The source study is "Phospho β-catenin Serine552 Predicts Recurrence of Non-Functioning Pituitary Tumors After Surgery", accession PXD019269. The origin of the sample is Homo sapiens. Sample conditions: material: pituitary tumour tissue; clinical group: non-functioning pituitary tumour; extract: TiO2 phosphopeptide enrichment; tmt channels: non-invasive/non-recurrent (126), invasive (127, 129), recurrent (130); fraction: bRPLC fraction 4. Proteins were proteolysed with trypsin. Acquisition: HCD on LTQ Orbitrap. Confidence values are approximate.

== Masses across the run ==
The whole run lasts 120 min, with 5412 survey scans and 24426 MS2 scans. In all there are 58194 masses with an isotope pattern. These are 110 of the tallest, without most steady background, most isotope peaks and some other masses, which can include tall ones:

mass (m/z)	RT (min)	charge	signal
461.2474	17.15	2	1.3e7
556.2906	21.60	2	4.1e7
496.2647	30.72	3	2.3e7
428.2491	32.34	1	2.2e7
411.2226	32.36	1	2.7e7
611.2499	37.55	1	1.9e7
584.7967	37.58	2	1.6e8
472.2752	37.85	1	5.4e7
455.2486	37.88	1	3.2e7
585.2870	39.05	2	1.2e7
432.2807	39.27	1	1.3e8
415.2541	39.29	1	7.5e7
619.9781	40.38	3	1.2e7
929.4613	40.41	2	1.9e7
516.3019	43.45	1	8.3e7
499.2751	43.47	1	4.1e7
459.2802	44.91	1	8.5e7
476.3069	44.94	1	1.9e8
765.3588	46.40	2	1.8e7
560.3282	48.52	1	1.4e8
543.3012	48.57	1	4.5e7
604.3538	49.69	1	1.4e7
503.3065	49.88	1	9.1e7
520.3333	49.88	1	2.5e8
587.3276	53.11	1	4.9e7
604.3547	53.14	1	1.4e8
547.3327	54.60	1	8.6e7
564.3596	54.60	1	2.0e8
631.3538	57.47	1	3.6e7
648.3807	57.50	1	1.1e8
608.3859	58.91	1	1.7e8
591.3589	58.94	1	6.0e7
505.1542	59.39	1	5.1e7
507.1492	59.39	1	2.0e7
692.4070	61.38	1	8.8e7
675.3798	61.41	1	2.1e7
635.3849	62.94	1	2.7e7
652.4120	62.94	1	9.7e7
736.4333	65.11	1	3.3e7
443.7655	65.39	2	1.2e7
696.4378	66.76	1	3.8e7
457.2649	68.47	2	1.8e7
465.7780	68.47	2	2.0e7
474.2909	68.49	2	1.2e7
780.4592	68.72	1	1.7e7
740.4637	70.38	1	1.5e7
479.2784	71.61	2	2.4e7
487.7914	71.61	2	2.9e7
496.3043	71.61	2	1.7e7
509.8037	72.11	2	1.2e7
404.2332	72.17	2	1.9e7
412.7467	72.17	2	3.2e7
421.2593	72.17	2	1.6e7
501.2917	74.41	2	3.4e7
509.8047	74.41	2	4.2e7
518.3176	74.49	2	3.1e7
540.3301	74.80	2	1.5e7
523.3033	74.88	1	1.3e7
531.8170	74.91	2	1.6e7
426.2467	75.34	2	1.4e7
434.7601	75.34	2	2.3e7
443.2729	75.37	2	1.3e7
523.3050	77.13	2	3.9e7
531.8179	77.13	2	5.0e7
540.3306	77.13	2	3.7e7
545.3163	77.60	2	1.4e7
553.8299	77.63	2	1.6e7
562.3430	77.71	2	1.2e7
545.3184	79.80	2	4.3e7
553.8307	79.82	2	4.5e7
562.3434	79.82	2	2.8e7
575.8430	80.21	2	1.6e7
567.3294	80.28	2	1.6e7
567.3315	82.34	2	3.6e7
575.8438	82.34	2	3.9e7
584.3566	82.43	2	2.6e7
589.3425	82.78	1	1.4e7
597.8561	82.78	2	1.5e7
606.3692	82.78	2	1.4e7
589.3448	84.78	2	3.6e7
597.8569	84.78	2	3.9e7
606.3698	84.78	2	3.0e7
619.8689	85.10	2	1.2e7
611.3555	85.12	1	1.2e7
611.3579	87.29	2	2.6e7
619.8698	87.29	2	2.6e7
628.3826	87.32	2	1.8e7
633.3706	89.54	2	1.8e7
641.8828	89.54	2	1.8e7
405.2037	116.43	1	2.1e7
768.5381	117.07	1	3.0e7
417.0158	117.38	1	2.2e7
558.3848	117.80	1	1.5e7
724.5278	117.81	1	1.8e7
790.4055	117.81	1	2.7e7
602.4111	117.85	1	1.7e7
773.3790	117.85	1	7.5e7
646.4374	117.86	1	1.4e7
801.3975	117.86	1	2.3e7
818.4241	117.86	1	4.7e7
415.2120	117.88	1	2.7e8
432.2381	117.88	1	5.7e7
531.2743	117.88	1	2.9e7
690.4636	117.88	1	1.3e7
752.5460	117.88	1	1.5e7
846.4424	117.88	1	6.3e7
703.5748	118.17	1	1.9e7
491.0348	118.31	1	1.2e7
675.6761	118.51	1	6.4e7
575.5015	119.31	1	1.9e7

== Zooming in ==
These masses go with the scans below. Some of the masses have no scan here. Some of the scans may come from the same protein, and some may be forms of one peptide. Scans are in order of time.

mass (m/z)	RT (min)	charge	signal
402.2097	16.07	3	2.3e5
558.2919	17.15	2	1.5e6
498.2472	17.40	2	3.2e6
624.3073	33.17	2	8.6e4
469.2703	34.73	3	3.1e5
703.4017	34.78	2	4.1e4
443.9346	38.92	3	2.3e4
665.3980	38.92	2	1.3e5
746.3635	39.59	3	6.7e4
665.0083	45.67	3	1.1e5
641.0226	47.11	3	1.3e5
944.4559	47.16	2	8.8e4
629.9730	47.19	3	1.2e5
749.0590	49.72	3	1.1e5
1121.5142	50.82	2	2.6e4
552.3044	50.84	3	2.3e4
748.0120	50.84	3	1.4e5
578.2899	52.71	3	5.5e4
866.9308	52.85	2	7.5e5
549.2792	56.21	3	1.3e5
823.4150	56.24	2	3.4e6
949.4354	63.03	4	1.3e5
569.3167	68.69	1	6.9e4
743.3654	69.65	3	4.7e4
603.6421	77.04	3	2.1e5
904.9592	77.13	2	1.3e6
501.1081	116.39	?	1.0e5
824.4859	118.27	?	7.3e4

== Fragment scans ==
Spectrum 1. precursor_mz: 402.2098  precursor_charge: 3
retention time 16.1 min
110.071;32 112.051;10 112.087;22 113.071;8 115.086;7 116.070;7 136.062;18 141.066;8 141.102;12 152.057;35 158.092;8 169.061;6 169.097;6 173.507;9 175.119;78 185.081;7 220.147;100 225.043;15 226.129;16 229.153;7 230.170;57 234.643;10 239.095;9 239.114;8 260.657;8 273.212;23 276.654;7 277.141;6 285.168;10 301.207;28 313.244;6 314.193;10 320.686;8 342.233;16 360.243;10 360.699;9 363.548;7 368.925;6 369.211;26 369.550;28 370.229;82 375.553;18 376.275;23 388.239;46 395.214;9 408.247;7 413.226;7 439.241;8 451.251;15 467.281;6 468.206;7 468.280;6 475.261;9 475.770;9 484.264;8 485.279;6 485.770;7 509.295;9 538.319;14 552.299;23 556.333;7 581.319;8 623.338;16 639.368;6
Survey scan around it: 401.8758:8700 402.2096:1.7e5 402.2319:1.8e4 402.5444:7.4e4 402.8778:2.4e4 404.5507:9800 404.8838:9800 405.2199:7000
Matched peaks: H immonium = 110.071; R-NH3 immonium = 112.087; int(PA-CO) = 141.102; y1-NH3 = 158.092; int(PA) = 169.097; y1 = 175.119; y3-NH3++ = 226.129; tag ion = 230.170; y3++ = 234.643; int(TH) = 239.114; a1 = 273.212; y4-NH3++ = 276.654; y4++ = 285.168; b1 = 301.207; y2-NH3 = 314.193; y5++ = 320.686; y6-NH3++ = 360.699; y6++ = 369.211; parent-H3PO4+++ = 369.550; b2-H3PO4 = 370.229; int(THR) = 395.214; y3-NH3 = 451.251; b3-H3PO4 = 467.281; b2 = 468.206; y3 = 468.280; b4-H3PO4 = 538.319; y4-NH3 = 552.299; y5-NH3 = 623.338; b5-H3PO4 = 639.368
Call: [TMT6plex]-AS[Phospho]PATHRR (0.99)

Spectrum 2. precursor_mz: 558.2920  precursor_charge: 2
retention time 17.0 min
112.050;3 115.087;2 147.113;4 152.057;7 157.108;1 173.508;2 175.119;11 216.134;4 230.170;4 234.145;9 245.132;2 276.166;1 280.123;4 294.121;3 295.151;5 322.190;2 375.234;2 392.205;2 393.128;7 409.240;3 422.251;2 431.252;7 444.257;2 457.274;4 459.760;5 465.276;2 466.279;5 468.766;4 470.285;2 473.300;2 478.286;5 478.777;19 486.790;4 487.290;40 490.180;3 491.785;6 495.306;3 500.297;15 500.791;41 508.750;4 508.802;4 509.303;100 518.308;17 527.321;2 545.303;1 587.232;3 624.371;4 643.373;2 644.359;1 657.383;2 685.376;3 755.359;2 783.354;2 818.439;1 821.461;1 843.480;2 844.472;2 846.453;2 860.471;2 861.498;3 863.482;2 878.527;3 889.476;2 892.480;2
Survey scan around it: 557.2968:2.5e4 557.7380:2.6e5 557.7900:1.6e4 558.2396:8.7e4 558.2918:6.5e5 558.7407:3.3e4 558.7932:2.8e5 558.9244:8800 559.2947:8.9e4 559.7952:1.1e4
Matched peaks: y1-H2O = 157.108; y1 = 175.119; tag ion = 230.170; y2 = 276.166; b4-H3PO4++ = 322.190; y3 = 375.234; b6-H3PO4++ = 422.251; y4-H3PO4 = 444.257; b2 = 473.300; parent-H3PO4++ = 509.303; y5-H3PO4 = 545.303; b4-H3PO4 = 643.373; b6-H3PO4 = 843.480; b6-H3PO4 iso1 = 844.472
Call: [TMT6plex]-SRTS[Phospho]VTR (0.90); or [TMT6plex]-SRT[Phospho]SVTR (0.05)

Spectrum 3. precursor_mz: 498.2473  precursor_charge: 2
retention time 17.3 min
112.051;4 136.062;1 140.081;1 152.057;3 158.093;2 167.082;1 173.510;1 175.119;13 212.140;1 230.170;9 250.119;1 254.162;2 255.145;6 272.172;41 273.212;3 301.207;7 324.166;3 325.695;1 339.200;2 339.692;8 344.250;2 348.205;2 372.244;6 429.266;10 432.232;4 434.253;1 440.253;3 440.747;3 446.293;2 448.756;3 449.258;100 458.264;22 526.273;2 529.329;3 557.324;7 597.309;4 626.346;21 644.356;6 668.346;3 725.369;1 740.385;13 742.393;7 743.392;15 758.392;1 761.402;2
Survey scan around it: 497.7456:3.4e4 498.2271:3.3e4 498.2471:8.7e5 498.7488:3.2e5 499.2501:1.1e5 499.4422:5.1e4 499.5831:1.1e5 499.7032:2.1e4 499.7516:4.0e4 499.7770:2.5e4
Matched peaks: y1-NH3 = 158.093; y1 = 175.119; tag ion = 230.170; y2-H2O = 254.162; y2-NH3 = 255.145; y2 = 272.172; a1 = 273.212; b1 = 301.207; a2 = 344.250; b2 = 372.244; b3 = 429.266; parent-H3PO4++ = 449.258; y5-H3PO4 = 526.273; a4 = 529.329; b4 = 557.324; y6-H3PO4 = 597.309; b5-H3PO4 = 626.346
Call: [TMT6plex]-AAGQS[Phospho]PR (0.99)

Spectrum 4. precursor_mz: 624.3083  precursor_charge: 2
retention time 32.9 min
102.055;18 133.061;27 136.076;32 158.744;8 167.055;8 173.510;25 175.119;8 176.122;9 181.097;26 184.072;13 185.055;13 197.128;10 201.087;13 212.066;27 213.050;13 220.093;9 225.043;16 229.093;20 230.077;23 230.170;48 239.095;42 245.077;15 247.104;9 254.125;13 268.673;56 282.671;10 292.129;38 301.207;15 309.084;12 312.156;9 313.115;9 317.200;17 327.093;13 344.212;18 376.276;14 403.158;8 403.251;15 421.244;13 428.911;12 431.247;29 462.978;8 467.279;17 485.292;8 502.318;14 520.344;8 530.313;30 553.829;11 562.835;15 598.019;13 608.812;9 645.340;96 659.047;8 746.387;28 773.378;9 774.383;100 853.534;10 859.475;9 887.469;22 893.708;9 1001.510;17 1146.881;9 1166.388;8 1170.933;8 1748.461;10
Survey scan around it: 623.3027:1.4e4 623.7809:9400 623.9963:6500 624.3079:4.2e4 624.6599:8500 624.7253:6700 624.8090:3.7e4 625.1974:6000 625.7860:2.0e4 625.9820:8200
Matched peaks: E immonium = 102.055; y1 = 133.061; y2-H2O = 229.093; y2-NH3 = 230.077; tag ion = 230.170; y2 = 247.104; b1 = 344.212; a2 = 403.251; b2 = 431.247; a3 = 502.318; b3 = 530.313; b4 = 645.340; a5 = 746.387; b5 = 774.383; a6 = 859.475; b6 = 887.469; b7 = 1001.510
Call: [TMT6plex]-NSVDELNNN (0.99)

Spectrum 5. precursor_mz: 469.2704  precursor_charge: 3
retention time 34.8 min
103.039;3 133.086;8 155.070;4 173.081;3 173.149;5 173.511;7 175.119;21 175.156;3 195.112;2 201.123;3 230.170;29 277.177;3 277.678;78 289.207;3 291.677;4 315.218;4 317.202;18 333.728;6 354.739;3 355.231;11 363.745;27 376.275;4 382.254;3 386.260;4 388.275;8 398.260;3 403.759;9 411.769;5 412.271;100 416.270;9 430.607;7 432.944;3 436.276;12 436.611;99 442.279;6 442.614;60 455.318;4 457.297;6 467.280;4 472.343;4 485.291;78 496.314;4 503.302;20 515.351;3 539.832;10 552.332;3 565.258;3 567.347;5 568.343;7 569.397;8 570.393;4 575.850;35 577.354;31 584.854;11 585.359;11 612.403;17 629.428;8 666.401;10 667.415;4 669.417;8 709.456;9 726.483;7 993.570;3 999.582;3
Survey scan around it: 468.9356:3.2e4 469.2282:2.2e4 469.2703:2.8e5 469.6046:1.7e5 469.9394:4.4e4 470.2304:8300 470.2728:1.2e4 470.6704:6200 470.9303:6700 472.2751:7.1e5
Matched peaks: y1 = 175.119; int(PP) = 195.112; tag ion = 230.170; a1 = 289.207; y3++ = 315.218; b1 = 317.202; y4-NH3++ = 355.231; y4++ = 363.745; a2 = 388.275; b2-H2O = 398.260; y5-NH3++ = 403.759; y5++ = 412.271; b2 = 416.270; parent-H3PO4+++ = 436.611; int(PK[TMT6plex]) = 455.318; b3-H3PO4 = 485.291; y7-H3PO4++ = 496.314; y2-NH3 = 515.351; b3-H2O = 565.258; y3-NH3 = 612.403; y3 = 629.428; y4-NH3 = 709.456; y4 = 726.483
Call: [TMT6plex]-SVS[Phospho]PPPK[TMT6plex]R (0.99)

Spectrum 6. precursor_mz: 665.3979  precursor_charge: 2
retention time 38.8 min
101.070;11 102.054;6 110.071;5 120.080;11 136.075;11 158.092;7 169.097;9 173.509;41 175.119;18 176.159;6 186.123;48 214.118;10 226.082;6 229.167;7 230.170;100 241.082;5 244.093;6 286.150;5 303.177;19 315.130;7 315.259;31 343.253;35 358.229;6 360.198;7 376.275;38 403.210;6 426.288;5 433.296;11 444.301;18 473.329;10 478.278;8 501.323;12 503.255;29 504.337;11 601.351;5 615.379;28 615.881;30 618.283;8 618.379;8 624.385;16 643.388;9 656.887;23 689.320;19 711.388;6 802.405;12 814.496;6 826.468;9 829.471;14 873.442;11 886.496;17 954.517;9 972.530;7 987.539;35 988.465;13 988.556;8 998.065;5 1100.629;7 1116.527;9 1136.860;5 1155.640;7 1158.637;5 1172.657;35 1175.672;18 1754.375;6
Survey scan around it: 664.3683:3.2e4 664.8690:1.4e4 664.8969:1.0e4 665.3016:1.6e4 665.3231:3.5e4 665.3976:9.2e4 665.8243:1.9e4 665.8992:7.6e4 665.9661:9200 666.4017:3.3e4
Matched peaks: Q immonium = 101.070; tag ion = 230.170; a1 = 315.259; b1 = 343.253; y1 = 376.275; b2-H2O = 426.288; b2 = 444.301; a3 = 473.329; b3 = 501.323; y2 = 504.337; y3-NH3 = 601.351; y3 = 618.379; parent-NH3++ = 656.887; b6 = 826.468; y5 = 829.471; y6 = 886.496; b7 = 954.517; y7 = 987.539; y7 iso1 = 988.556
Call: [TMT6plex]-LTGPNNQK[TMT6plex] (0.99)

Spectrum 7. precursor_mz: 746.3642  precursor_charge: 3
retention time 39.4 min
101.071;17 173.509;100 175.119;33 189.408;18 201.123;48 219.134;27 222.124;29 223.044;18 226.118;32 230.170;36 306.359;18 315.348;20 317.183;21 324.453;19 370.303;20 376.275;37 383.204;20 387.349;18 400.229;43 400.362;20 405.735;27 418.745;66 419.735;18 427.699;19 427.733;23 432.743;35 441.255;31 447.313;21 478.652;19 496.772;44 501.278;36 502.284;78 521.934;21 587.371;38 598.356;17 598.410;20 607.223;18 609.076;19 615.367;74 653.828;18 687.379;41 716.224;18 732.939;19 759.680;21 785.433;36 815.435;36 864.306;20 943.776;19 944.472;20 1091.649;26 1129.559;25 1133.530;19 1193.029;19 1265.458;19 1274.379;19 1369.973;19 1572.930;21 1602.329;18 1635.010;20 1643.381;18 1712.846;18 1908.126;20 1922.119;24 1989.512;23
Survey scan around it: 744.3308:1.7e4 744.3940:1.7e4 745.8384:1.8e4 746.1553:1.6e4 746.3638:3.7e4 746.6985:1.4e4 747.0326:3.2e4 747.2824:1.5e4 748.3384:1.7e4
Matched peaks: Q immonium = 101.071; y1 = 175.119; tag ion = 230.170; y3-NH3 = 383.204; y3 = 400.229; y4 = 501.278; b3 = 502.284; a4 = 587.371; b4 = 615.367; y6 = 687.379; b6-H3PO4 = 785.433; y7 = 815.435; y8 = 944.472; y10 = 1129.559
Call: [TMT6plex]-QGSITS[Phospho]PQANEQSVTPQR (0.55); or [TMT6plex]-QGSIT[Phospho]SPQANEQSVTPQR (0.45)

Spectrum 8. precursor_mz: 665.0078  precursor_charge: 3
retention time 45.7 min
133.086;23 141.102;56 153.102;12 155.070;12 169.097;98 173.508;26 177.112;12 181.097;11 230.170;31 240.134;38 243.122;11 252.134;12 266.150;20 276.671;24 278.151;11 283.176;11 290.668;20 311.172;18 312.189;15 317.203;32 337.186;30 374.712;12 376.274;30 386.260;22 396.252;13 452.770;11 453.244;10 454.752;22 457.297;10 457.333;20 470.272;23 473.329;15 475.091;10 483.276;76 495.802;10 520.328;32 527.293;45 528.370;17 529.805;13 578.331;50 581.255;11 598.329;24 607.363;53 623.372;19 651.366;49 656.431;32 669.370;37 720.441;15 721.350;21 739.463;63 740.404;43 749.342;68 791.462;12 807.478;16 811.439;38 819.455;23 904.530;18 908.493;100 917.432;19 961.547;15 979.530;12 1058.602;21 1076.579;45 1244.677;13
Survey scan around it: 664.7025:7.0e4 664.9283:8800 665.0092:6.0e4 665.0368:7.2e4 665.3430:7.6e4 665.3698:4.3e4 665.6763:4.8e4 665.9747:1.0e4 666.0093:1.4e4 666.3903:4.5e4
Matched peaks: int(PA-CO) = 141.102; int(PA) = 169.097; tag ion = 230.170; int(APA) = 240.134; int(GPP) = 252.134; int(PAP) = 266.150; int(APAA) = 311.172; b1 = 317.203; int(PAPA) = 337.186; a2 = 386.260; y4-NH3 = 453.244; y10++ = 454.752; y4 = 470.272; b3-H3PO4 = 483.276; y5 = 527.293; b3 = 581.255; y6 = 598.329; b5-H3PO4 = 651.366; y7 = 669.370; a5 = 721.350; y8 = 740.404; b5 = 749.342; y9 = 811.439; b7-H3PO4 = 819.455; y10 = 908.493; b7 = 917.432; y11 = 979.530; y12 = 1076.579; y14 = 1244.677
Call: [TMT6plex]-SPS[Phospho]PAPAPAPAAAAGPPTR (0.95)

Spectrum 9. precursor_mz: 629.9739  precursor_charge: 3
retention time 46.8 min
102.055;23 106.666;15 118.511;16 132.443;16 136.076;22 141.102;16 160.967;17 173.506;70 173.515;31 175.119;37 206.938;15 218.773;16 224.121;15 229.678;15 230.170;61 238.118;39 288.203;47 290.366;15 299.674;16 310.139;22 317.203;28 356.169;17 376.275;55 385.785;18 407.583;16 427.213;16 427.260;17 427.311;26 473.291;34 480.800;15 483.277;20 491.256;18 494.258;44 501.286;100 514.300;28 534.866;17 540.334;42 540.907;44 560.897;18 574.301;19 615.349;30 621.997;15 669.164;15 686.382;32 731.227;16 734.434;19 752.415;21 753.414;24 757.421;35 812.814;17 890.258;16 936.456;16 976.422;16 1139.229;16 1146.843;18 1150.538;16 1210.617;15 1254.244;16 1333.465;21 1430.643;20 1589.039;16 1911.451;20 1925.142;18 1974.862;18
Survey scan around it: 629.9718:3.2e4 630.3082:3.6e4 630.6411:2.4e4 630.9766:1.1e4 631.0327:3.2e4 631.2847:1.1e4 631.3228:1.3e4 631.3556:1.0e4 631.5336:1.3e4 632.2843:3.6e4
Matched peaks: E immonium = 102.055; y1 = 175.119; tag ion = 230.170; y2 = 288.203; int(PPD) = 310.139; b1 = 317.203; a3 = 473.291; b3-H2O = 483.277; b3 = 501.286; y4 = 514.300; y5 = 615.349; y6 = 686.382; y7 = 757.421; b8-H3PO4 = 936.456
Call: [TMT6plex]-SPSPPDGS[Phospho]PAATPEIR (0.95)

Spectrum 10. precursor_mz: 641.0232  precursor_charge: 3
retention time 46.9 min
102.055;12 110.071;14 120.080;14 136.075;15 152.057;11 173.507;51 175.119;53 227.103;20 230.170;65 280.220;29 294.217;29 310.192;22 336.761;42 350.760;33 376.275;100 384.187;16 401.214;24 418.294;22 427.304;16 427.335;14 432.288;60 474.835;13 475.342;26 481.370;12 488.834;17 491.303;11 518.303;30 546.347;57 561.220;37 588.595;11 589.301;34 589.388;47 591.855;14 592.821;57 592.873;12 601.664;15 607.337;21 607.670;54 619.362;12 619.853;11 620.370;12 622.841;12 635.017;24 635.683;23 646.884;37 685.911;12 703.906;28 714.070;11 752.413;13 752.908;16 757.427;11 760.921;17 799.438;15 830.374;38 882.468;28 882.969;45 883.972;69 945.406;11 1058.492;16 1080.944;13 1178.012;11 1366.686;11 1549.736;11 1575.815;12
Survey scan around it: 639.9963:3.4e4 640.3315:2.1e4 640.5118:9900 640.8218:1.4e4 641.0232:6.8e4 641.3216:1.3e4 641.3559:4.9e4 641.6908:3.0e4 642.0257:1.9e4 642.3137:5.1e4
Matched peaks: E immonium = 102.055; Y immonium = 136.075; y1 = 175.119; tag ion = 230.170; b1++ = 294.217; b2++ = 350.760; y3-NH3 = 384.187; y3 = 401.214; b3++ = 432.288; b4++ = 488.834; b5++ = 546.347; parent-H2O+++ = 635.017; b7++ = 646.884; b8++ = 703.906; b9-NH3++ = 752.413; b9-NH3++ iso1 = 752.908; b9++ = 760.921; y7 = 830.374; y8 = 945.406; y9 = 1058.492
Call: [TMT6plex]-K[TMT6plex]IYIDSNNNPER (0.99)

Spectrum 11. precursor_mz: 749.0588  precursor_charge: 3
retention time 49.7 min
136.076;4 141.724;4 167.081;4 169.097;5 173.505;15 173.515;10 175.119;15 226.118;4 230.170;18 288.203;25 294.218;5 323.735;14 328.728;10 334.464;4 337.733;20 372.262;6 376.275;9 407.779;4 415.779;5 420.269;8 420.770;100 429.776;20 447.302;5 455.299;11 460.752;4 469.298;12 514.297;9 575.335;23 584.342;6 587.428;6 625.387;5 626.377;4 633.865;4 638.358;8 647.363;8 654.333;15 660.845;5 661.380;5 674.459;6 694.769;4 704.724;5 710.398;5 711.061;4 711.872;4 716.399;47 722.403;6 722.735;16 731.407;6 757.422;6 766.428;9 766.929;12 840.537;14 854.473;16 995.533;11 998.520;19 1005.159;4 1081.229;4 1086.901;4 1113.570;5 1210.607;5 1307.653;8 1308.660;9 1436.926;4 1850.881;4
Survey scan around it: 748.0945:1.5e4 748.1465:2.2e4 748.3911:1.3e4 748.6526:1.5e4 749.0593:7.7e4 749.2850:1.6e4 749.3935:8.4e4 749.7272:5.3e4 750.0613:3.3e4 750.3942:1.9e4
Relative to scan 9, this peptide measures about 357.25 Da heavier. Shared peaks include that scan's y1, y2, y4 and y7. Moved by the same mass: scan 9's b1 to 674.459 (b2 here).
Matched peaks: int(PA) = 169.097; y1 = 175.119; tag ion = 230.170; y2 = 288.203; b1++ = 294.218; b2-H2O++ = 328.728; b2++ = 337.733; b4-H3PO4++ = 420.770; b4-H2O++ = 460.752; b5-H3PO4++ = 469.298; y4 = 514.297; b7-H3PO4++ = 575.335; b1 = 587.428; b9-H3PO4++ = 647.363; y13++ = 654.333; b2 = 674.459; parent-H3PO4+++ = 716.399; b11-H3PO4++ = 731.407; y7 = 757.422; b12-H3PO4++ = 766.929; b4-H3PO4 = 840.537; y8 = 854.473; y10 = 998.520; y12 = 1210.607; y13 = 1307.653; y13 iso1 = 1308.660
Call: [TMT6plex]-K[TMT6plex]SPS[Phospho]PPDGSPAATPEIR (0.98)

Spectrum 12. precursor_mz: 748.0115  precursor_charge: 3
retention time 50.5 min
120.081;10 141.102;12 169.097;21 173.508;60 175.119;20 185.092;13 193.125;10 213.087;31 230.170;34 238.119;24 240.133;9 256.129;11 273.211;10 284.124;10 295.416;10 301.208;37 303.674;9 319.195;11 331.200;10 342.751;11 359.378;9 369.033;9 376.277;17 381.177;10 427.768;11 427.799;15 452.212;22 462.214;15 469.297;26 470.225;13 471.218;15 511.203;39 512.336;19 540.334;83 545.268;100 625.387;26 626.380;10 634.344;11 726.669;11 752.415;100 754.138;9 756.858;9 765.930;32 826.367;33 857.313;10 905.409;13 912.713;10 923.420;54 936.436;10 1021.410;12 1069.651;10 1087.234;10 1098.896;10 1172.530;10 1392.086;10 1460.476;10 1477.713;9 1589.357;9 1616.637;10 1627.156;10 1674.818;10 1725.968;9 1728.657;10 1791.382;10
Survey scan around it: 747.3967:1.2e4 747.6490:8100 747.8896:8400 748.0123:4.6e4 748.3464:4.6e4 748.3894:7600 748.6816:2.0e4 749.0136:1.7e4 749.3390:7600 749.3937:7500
Matched peaks: int(PA-CO) = 141.102; int(PA) = 169.097; y1 = 175.119; int(PS) = 185.092; int(PD) = 213.087; tag ion = 230.170; int(PAS-H2O) = 238.119; int(PAA) = 240.133; int(PAS) = 256.129; a1 = 273.211; int(APD) = 284.124; b1 = 301.208; int(APDP) = 381.177; int(PAAPD) = 452.212; y9-H3PO4++ = 462.214; b3 = 469.297; int(PASVD) = 470.225; y9++ = 511.203; a4 = 512.336; b4 = 540.334; y5 = 545.268; b6 = 752.415; y8-H3PO4 = 826.367; y9-H3PO4 = 923.420
Call: [TMT6plex]-APAAPDPASVDPPS[Phospho]DPSADR (0.90)

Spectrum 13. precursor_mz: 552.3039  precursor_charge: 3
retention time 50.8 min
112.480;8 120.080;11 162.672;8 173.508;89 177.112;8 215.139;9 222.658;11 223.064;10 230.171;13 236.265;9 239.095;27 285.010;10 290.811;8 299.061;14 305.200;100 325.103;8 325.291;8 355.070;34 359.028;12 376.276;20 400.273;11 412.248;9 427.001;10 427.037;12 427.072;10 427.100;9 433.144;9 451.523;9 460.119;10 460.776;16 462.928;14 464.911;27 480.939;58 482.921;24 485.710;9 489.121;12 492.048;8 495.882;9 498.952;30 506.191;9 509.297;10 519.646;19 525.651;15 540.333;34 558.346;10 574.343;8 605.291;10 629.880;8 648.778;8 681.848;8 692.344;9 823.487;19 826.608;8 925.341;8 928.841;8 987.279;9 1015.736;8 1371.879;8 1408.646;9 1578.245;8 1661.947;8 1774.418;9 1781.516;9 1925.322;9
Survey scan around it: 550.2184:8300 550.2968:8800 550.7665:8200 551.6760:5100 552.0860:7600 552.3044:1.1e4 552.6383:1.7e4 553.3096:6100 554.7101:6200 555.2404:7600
Matched peaks: tag ion = 230.171; b2 = 400.273; y8++ = 412.248; y9++ = 460.776; y10++ = 509.297; parent-H3PO4+++ = 519.646; b4-H3PO4 = 540.333; y8 = 823.487
Call: [TMT6plex]-GLAS[Phospho]PPPGGALRPR (0.90)

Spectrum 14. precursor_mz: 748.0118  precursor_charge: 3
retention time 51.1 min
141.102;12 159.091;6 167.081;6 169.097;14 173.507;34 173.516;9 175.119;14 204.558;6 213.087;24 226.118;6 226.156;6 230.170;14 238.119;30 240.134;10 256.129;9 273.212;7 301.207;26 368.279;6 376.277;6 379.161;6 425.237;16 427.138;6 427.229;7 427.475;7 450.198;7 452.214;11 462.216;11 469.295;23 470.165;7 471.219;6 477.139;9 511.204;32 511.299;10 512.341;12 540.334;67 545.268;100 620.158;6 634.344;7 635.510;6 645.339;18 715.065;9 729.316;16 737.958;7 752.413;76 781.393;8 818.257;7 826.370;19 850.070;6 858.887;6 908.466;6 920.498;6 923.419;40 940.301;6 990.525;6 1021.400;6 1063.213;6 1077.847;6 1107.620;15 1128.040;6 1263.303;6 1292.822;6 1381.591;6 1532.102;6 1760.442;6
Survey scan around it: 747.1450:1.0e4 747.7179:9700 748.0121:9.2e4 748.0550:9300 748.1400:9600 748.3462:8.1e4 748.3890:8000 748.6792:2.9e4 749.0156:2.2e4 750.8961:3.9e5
The same precursor as scan 12. Shared peaks include that scan's b1, b3, b4, b6, y1, y5 and y9++.
Matched peaks: int(PA-CO) = 141.102; int(PA) = 169.097; y1 = 175.119; int(PD) = 213.087; tag ion = 230.170; int(PAS-H2O) = 238.119; int(PAA) = 240.134; int(PAS) = 256.129; a1 = 273.212; b1 = 301.207; int(PAAPD) = 452.214; y9-H3PO4++ = 462.216; b3 = 469.295; int(DPPS[Phospho]) = 477.139; y9++ = 511.204; a4 = 512.341; b4 = 540.334; y5 = 545.268; y7-H3PO4 = 729.316; b6 = 752.413; y8-H3PO4 = 826.370; b8 = 920.498; y9-H3PO4 = 923.419; y9 = 1021.400
Call: [TMT6plex]-APAAPDPASVDPPS[Phospho]DPSADR (0.99)

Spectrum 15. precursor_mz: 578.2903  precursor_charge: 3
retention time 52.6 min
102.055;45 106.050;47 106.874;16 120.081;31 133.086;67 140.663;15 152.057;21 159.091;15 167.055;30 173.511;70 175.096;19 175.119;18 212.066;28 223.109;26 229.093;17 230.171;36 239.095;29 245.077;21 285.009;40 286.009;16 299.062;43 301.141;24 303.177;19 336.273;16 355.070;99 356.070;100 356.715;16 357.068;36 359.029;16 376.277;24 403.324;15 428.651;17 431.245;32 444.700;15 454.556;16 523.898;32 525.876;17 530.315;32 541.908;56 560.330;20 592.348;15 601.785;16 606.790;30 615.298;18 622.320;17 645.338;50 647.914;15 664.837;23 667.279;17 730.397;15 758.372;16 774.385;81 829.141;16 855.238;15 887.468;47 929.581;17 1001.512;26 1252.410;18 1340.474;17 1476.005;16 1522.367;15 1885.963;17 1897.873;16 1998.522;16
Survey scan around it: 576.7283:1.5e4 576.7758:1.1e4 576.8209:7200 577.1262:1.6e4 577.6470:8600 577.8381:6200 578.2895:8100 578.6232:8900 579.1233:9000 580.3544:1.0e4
Relative to scan 4, the neutral mass is about 485.25 Da heavier. The peaks in common include that scan's b2, b3, b4, b5, b6 and b7.
Matched peaks: E immonium = 102.055; y1 = 106.050; tag ion = 230.171; b2 = 431.245; b3 = 530.315; b4 = 645.338; b5 = 774.385; b6 = 887.468; b7 = 1001.512
Call: [TMT6plex]-NSVDELNNNVEAVS (0.99)

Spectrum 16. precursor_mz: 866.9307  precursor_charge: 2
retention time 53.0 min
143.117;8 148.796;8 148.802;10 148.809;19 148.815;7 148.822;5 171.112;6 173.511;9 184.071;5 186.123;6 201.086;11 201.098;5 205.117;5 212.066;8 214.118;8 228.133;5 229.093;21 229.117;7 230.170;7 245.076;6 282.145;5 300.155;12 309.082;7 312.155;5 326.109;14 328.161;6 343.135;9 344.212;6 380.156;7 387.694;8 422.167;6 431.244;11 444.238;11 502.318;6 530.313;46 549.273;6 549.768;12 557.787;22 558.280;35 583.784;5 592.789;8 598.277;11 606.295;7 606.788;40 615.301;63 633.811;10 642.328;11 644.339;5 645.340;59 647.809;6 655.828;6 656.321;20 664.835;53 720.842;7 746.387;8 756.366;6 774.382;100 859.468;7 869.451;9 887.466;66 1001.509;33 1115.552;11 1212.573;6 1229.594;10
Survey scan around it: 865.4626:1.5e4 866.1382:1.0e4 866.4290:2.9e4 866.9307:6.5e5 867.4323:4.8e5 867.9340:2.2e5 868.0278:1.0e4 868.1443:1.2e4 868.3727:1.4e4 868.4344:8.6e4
Same neutral mass as scan 15, in a different charge state and at about the same time. Shared peaks include that scan's b2, b3, b4, b5, b6 and b7.
Matched peaks: y2 = 205.117; tag ion = 230.170; int(VEA-H2O) = 282.145; int(VEA) = 300.155; int(NNV) = 328.161; int(NNN) = 343.135; b1 = 344.212; b2 = 431.244; a3 = 502.318; b3 = 530.313; b4 = 645.340; a5 = 746.387; b5-H2O = 756.366; b5 = 774.382; a6 = 859.468; b6-H2O = 869.451; b6 = 887.466; b7 = 1001.509; b8 = 1115.552; b9-NH3 = 1212.573; b9 = 1229.594
Call: [TMT6plex]-NSVDELNNNVEAVS (0.99)

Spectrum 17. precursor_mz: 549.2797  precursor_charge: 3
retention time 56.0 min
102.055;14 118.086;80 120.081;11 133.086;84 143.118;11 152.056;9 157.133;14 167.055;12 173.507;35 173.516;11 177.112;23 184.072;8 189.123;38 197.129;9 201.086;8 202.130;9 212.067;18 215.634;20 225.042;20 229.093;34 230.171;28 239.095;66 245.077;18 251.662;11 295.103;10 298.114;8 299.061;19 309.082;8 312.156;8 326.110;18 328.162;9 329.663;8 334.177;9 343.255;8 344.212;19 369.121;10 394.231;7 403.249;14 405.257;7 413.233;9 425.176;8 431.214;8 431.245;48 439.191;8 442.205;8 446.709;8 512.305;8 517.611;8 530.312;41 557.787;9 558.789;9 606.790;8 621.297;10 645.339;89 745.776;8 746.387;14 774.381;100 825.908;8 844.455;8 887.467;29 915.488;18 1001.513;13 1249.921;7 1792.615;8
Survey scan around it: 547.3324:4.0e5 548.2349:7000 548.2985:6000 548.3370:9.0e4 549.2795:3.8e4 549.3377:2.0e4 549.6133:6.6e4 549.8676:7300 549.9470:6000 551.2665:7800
Compared with scan 16, the neutral mass is about 87.03 Da lighter. Shared peaks include that scan's b1, b2, b3, b4, b5, b6 and b7. Moved by the same mass: that scan's y2 to 118.086 (y1 here).
Matched peaks: E immonium = 102.055; y1 = 118.086; y2 = 189.123; tag ion = 230.171; int(NNV) = 328.162; b1 = 344.212; a2 = 403.249; b2-H2O = 413.233; b2 = 431.245; int(NNNV) = 442.205; b3-H2O = 512.305; b3 = 530.312; b4 = 645.339; a5 = 746.387; b5 = 774.381; b6 = 887.467; b7 = 1001.513
Call: [TMT6plex]-NSVDELNNNVEAV (0.99)

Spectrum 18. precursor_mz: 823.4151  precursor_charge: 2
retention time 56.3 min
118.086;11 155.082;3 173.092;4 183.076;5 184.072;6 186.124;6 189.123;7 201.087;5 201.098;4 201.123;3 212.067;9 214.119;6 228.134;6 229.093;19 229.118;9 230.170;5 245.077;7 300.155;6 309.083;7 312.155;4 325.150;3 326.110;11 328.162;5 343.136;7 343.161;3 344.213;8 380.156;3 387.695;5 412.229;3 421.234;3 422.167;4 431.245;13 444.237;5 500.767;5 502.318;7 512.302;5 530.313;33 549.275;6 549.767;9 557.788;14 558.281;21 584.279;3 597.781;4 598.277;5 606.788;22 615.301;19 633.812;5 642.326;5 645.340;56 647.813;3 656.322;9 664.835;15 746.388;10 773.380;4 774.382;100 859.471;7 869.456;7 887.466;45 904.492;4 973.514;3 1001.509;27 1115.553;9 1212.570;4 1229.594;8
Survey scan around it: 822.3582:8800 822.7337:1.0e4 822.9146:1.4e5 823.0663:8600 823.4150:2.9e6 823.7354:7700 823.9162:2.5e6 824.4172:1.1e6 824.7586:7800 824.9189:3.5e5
The same neutral mass as scan 17, at another charge and at about the same time. Recurring here: that scan's b2, b3, b4, b5, b6, b7, y1 and y2.
Matched peaks: y1 = 118.086; int(EA-CO) = 173.092; int(EA-H2O) = 183.076; int(NV-CO) = 186.124; y2 = 189.123; int(EA) = 201.087; int(NN-CO) = 201.098; int(VE-CO) = 201.123; int(NV) = 214.119; int(LN) = 228.134; int(NN) = 229.093; int(VE) = 229.118; tag ion = 230.170; int(DE) = 245.077; y3-H2O = 300.155; int(NVE-H2O) = 325.150; int(NNV) = 328.162; int(NNN) = 343.136; int(NVE) = 343.161; b1 = 344.213; b2 = 431.245; a3 = 502.318; b3-H2O = 512.302; b3 = 530.313; b4 = 645.340; a5 = 746.388; b5 = 774.382; a6 = 859.471; b6-H2O = 869.456; b6 = 887.466; a7 = 973.514; b7 = 1001.509; b8 = 1115.553; b9-NH3 = 1212.570; b9 = 1229.594
Call: [TMT6plex]-NSVDELNNNVEAV (0.99)

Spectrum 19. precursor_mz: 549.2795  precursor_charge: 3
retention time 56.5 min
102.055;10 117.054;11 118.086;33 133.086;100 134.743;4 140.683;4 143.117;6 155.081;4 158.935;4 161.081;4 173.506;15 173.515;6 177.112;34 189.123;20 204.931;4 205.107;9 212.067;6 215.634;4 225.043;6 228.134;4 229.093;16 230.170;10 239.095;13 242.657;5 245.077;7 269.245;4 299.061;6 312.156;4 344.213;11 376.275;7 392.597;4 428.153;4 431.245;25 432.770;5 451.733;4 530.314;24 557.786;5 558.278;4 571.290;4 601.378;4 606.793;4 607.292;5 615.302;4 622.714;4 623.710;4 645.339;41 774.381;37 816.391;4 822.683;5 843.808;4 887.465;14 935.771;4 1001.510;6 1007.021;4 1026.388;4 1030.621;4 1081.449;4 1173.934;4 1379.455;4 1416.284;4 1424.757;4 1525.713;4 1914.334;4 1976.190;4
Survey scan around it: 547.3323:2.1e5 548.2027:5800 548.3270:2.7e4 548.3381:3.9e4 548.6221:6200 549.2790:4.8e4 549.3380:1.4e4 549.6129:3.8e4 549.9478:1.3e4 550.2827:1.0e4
The same precursor as scan 17. Recurring here: scan 17's b2, b3, b4, b5, b6, b7, y1 and y2.
Matched peaks: E immonium = 102.055; y1 = 118.086; y2 = 189.123; tag ion = 230.170; b1 = 344.213; b2 = 431.245; b3 = 530.314; b4 = 645.339; b5 = 774.381; b6 = 887.465; b7 = 1001.510
Call: [TMT6plex]-NSVDELNNNVEAV (0.99)

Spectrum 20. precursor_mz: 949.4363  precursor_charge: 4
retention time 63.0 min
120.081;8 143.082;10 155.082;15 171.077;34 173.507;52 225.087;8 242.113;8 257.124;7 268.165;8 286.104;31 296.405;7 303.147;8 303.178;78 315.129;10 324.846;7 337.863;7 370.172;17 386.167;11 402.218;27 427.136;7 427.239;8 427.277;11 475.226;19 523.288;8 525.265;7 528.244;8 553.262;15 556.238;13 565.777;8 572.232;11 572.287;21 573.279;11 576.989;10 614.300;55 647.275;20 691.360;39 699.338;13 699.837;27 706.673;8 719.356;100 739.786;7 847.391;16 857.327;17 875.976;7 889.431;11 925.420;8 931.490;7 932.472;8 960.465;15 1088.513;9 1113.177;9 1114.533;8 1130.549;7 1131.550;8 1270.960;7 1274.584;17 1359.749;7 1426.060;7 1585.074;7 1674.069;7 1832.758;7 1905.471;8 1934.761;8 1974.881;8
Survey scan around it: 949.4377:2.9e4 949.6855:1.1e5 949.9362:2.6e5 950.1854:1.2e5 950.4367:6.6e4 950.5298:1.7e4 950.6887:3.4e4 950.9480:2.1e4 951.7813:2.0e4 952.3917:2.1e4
Matched peaks: F immonium = 120.081; int(P[Oxidation]G-CO) = 143.082; int(PG) = 155.082; int(P[Oxidation]G) = 171.077; int(P[Oxidation]GA) = 242.113; int(GAQ) = 257.124; int(DP[Oxidation]G) = 286.104; y2 = 303.178; int(QGE) = 315.129; int(P[Oxidation]GAQ) = 370.172; int(AQGE) = 386.167; b2 = 402.218; y4 = 475.226; int(PGDP[Oxidation]GL) = 553.262; int(P[Oxidation]GAQGE) = 556.238; y11++ = 565.777; int(P[Oxidation]GSQGE) = 572.232; b4 = 572.287; y12++ = 614.300; y6 = 647.275; a5 = 691.360; y14++ = 699.338; b5 = 719.356; y8 = 847.391; b7 = 889.431; a8 = 932.472; b8 = 960.465; b9 = 1088.513; y11 = 1130.549; y11 iso1 = 1131.550; b11 = 1274.584
Call: [TMT6plex]-GDP[Oxidation]GFP[Oxidation]GAQGEP[Oxidation]GSQGEPGDP[Oxidation]GLP[Oxidation]GPP[Oxidation]GLSIGDGDQR (0.10); or [TMT6plex]-GDP[Oxidation]GFP[Oxidation]GAQGEPGSQGEP[Oxidation]GDP[Oxidation]GLP[Oxidation]GPP[Oxidation]GLSIGDGDQR (0.10); or [TMT6plex]-GDP[Oxidation]GFP[Oxidation]GAQGEP[Oxidation]GSQGEP[Oxidation]GDPGLP[Oxidation]GPP[Oxidation]GLSIGDGDQR (0.10); or something unlisted (0.70)

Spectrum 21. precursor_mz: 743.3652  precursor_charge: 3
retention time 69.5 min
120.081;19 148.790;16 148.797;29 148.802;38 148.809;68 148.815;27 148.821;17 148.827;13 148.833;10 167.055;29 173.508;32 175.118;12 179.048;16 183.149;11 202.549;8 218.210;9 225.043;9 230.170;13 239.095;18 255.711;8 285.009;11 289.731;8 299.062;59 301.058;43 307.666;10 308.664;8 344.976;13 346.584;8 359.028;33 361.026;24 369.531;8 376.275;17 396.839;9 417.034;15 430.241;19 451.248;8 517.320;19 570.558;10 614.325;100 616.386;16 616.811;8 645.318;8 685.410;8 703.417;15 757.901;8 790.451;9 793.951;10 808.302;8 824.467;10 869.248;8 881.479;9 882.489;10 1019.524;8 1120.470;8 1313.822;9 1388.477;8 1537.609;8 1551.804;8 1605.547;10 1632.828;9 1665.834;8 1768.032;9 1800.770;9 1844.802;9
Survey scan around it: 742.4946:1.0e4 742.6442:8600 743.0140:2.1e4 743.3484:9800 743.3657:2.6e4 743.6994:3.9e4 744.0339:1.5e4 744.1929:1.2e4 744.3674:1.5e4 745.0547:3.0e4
Matched peaks: F immonium = 120.081; y1 = 175.118; tag ion = 230.170; y6++ = 307.666; y4 = 430.241; b3 = 517.320; y6 = 614.325; b4 = 616.386; b5-H2O = 685.410; b5 = 703.417; b6 = 790.451; y8 = 824.467; y9 = 881.479
Call: [TMT6plex]-ISSVSSQFS[Phospho]DGPIPSPSAR (0.90); or [TMT6plex]-ISSVSS[Phospho]QFSDGPIPSPSAR (0.05)

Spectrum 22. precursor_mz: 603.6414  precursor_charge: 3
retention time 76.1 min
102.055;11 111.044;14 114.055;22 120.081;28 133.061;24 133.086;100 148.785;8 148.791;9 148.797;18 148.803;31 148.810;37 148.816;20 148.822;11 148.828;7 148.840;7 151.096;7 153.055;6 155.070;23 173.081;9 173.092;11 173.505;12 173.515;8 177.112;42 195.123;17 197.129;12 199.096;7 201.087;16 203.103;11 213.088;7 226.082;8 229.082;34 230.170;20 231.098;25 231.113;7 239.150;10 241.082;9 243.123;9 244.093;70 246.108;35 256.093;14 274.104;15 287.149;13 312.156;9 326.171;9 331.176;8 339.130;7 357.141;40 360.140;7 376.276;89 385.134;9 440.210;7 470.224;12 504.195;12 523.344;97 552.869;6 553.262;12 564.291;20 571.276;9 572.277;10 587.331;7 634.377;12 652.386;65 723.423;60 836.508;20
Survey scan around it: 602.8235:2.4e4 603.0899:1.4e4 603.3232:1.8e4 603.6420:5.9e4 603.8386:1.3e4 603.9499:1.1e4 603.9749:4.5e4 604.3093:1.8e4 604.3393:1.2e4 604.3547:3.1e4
Matched peaks: E immonium = 102.055; b1 = 114.055; F immonium = 120.081; a2 = 201.087; b2 = 229.082; tag ion = 230.170; b3-H2O = 339.130; b3 = 357.141; int(TEE) = 360.140; y1 = 376.276; b4 = 470.224; y2 = 523.344; b5-H2O = 553.262; b5 = 571.276; y3-H2O = 634.377; y3 = 652.386
Call: [Acetyl]-ADQLTEEQVTEFK[TMT6plex] (0.99)

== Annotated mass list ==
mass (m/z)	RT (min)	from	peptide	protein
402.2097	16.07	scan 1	[TMT6plex]-AS[Phospho]PATHRR	SRRM2
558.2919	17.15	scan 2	[TMT6plex]-SRTS[Phospho]VTR (site uncertain)	SRRM2
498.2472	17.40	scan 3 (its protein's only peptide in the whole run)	[TMT6plex]-AAGQS[Phospho]PR	TBCB (rests on one peptide)
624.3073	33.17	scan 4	[TMT6plex]-NSVDELNNN	FGB
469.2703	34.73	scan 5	[TMT6plex]-SVS[Phospho]PPPK[TMT6plex]R	SRSF6
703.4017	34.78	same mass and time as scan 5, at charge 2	[TMT6plex]-SVS[Phospho]PPPK[TMT6plex]R	SRSF6
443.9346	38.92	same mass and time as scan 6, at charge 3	[TMT6plex]-LTGPNNQK[TMT6plex]	SCG2
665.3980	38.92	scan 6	[TMT6plex]-LTGPNNQK[TMT6plex]	SCG2
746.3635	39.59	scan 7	[TMT6plex]-QGSITS[Phospho]PQANEQSVTPQR (site uncertain)	SRRM2
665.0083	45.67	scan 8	[TMT6plex]-SPS[Phospho]PAPAPAPAAAAGPPTR	SCAF1
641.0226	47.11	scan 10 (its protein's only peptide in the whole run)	[TMT6plex]-K[TMT6plex]IYIDSNNNPER	CLTC (rests on one peptide)
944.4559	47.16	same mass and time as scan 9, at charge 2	[TMT6plex]-SPSPPDGS[Phospho]PAATPEIR	BIN1
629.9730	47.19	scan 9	[TMT6plex]-SPSPPDGS[Phospho]PAATPEIR	BIN1
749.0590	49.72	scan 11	[TMT6plex]-K[TMT6plex]SPS[Phospho]PPDGSPAATPEIR	BIN1
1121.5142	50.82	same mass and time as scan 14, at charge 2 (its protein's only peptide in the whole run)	[TMT6plex]-APAAPDPASVDPPS[Phospho]DPSADR	AMER2 (rests on one peptide)
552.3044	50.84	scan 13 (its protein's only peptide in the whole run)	[TMT6plex]-GLAS[Phospho]PPPGGALRPR	PRRT3 (rests on one peptide)
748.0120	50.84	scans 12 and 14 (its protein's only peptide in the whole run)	[TMT6plex]-APAAPDPASVDPPS[Phospho]DPSADR	AMER2 (rests on one peptide)
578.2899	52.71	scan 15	[TMT6plex]-NSVDELNNNVEAVS	FGB
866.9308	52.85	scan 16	[TMT6plex]-NSVDELNNNVEAVS	FGB
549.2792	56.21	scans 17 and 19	[TMT6plex]-NSVDELNNNVEAV	FGB
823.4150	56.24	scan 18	[TMT6plex]-NSVDELNNNVEAV	FGB
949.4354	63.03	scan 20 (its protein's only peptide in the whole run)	[TMT6plex]-GDP[Oxidation]GFP[Oxidation]GAQGEP[Oxidation]GSQGEPGDP[Oxidation]GLP[Oxidation]GPP[Oxidation]GLSIGDGDQR (only a guess)	COL4A2, if the peptide is right (rests on one peptide)
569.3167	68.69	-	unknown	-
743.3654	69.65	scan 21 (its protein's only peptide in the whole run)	[TMT6plex]-ISSVSSQFS[Phospho]DGPIPSPSAR (site uncertain)	PTPRN2 (rests on one peptide)
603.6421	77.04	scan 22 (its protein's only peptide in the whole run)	[Acetyl]-ADQLTEEQVTEFK[TMT6plex]	CALML3 (rests on one peptide)
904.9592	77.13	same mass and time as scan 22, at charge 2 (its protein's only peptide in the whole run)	[Acetyl]-ADQLTEEQVTEFK[TMT6plex]	CALML3 (rests on one peptide)
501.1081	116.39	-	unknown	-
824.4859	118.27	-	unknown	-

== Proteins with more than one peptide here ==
- Scans 1, 2 and 7: 3 peptides of Serine/arginine repetitive matrix protein 2 (SRRM2, Q9UQ35). These scans cover residues 852-869, 1868-1875 and 1902-1908 of its 2752 residues.
- Scans 4, 15, 16, 17, 18 and 19: 3 peptides of Fibrinogen beta chain (FGB, P02675). These scans cover residues 125-138 of its 491 residues.
- Scans 9 and 11: 2 peptides of Myc box-dependent-interacting protein 1 (BIN1, O00499). These scans cover residues 295-311 of its 593 residues.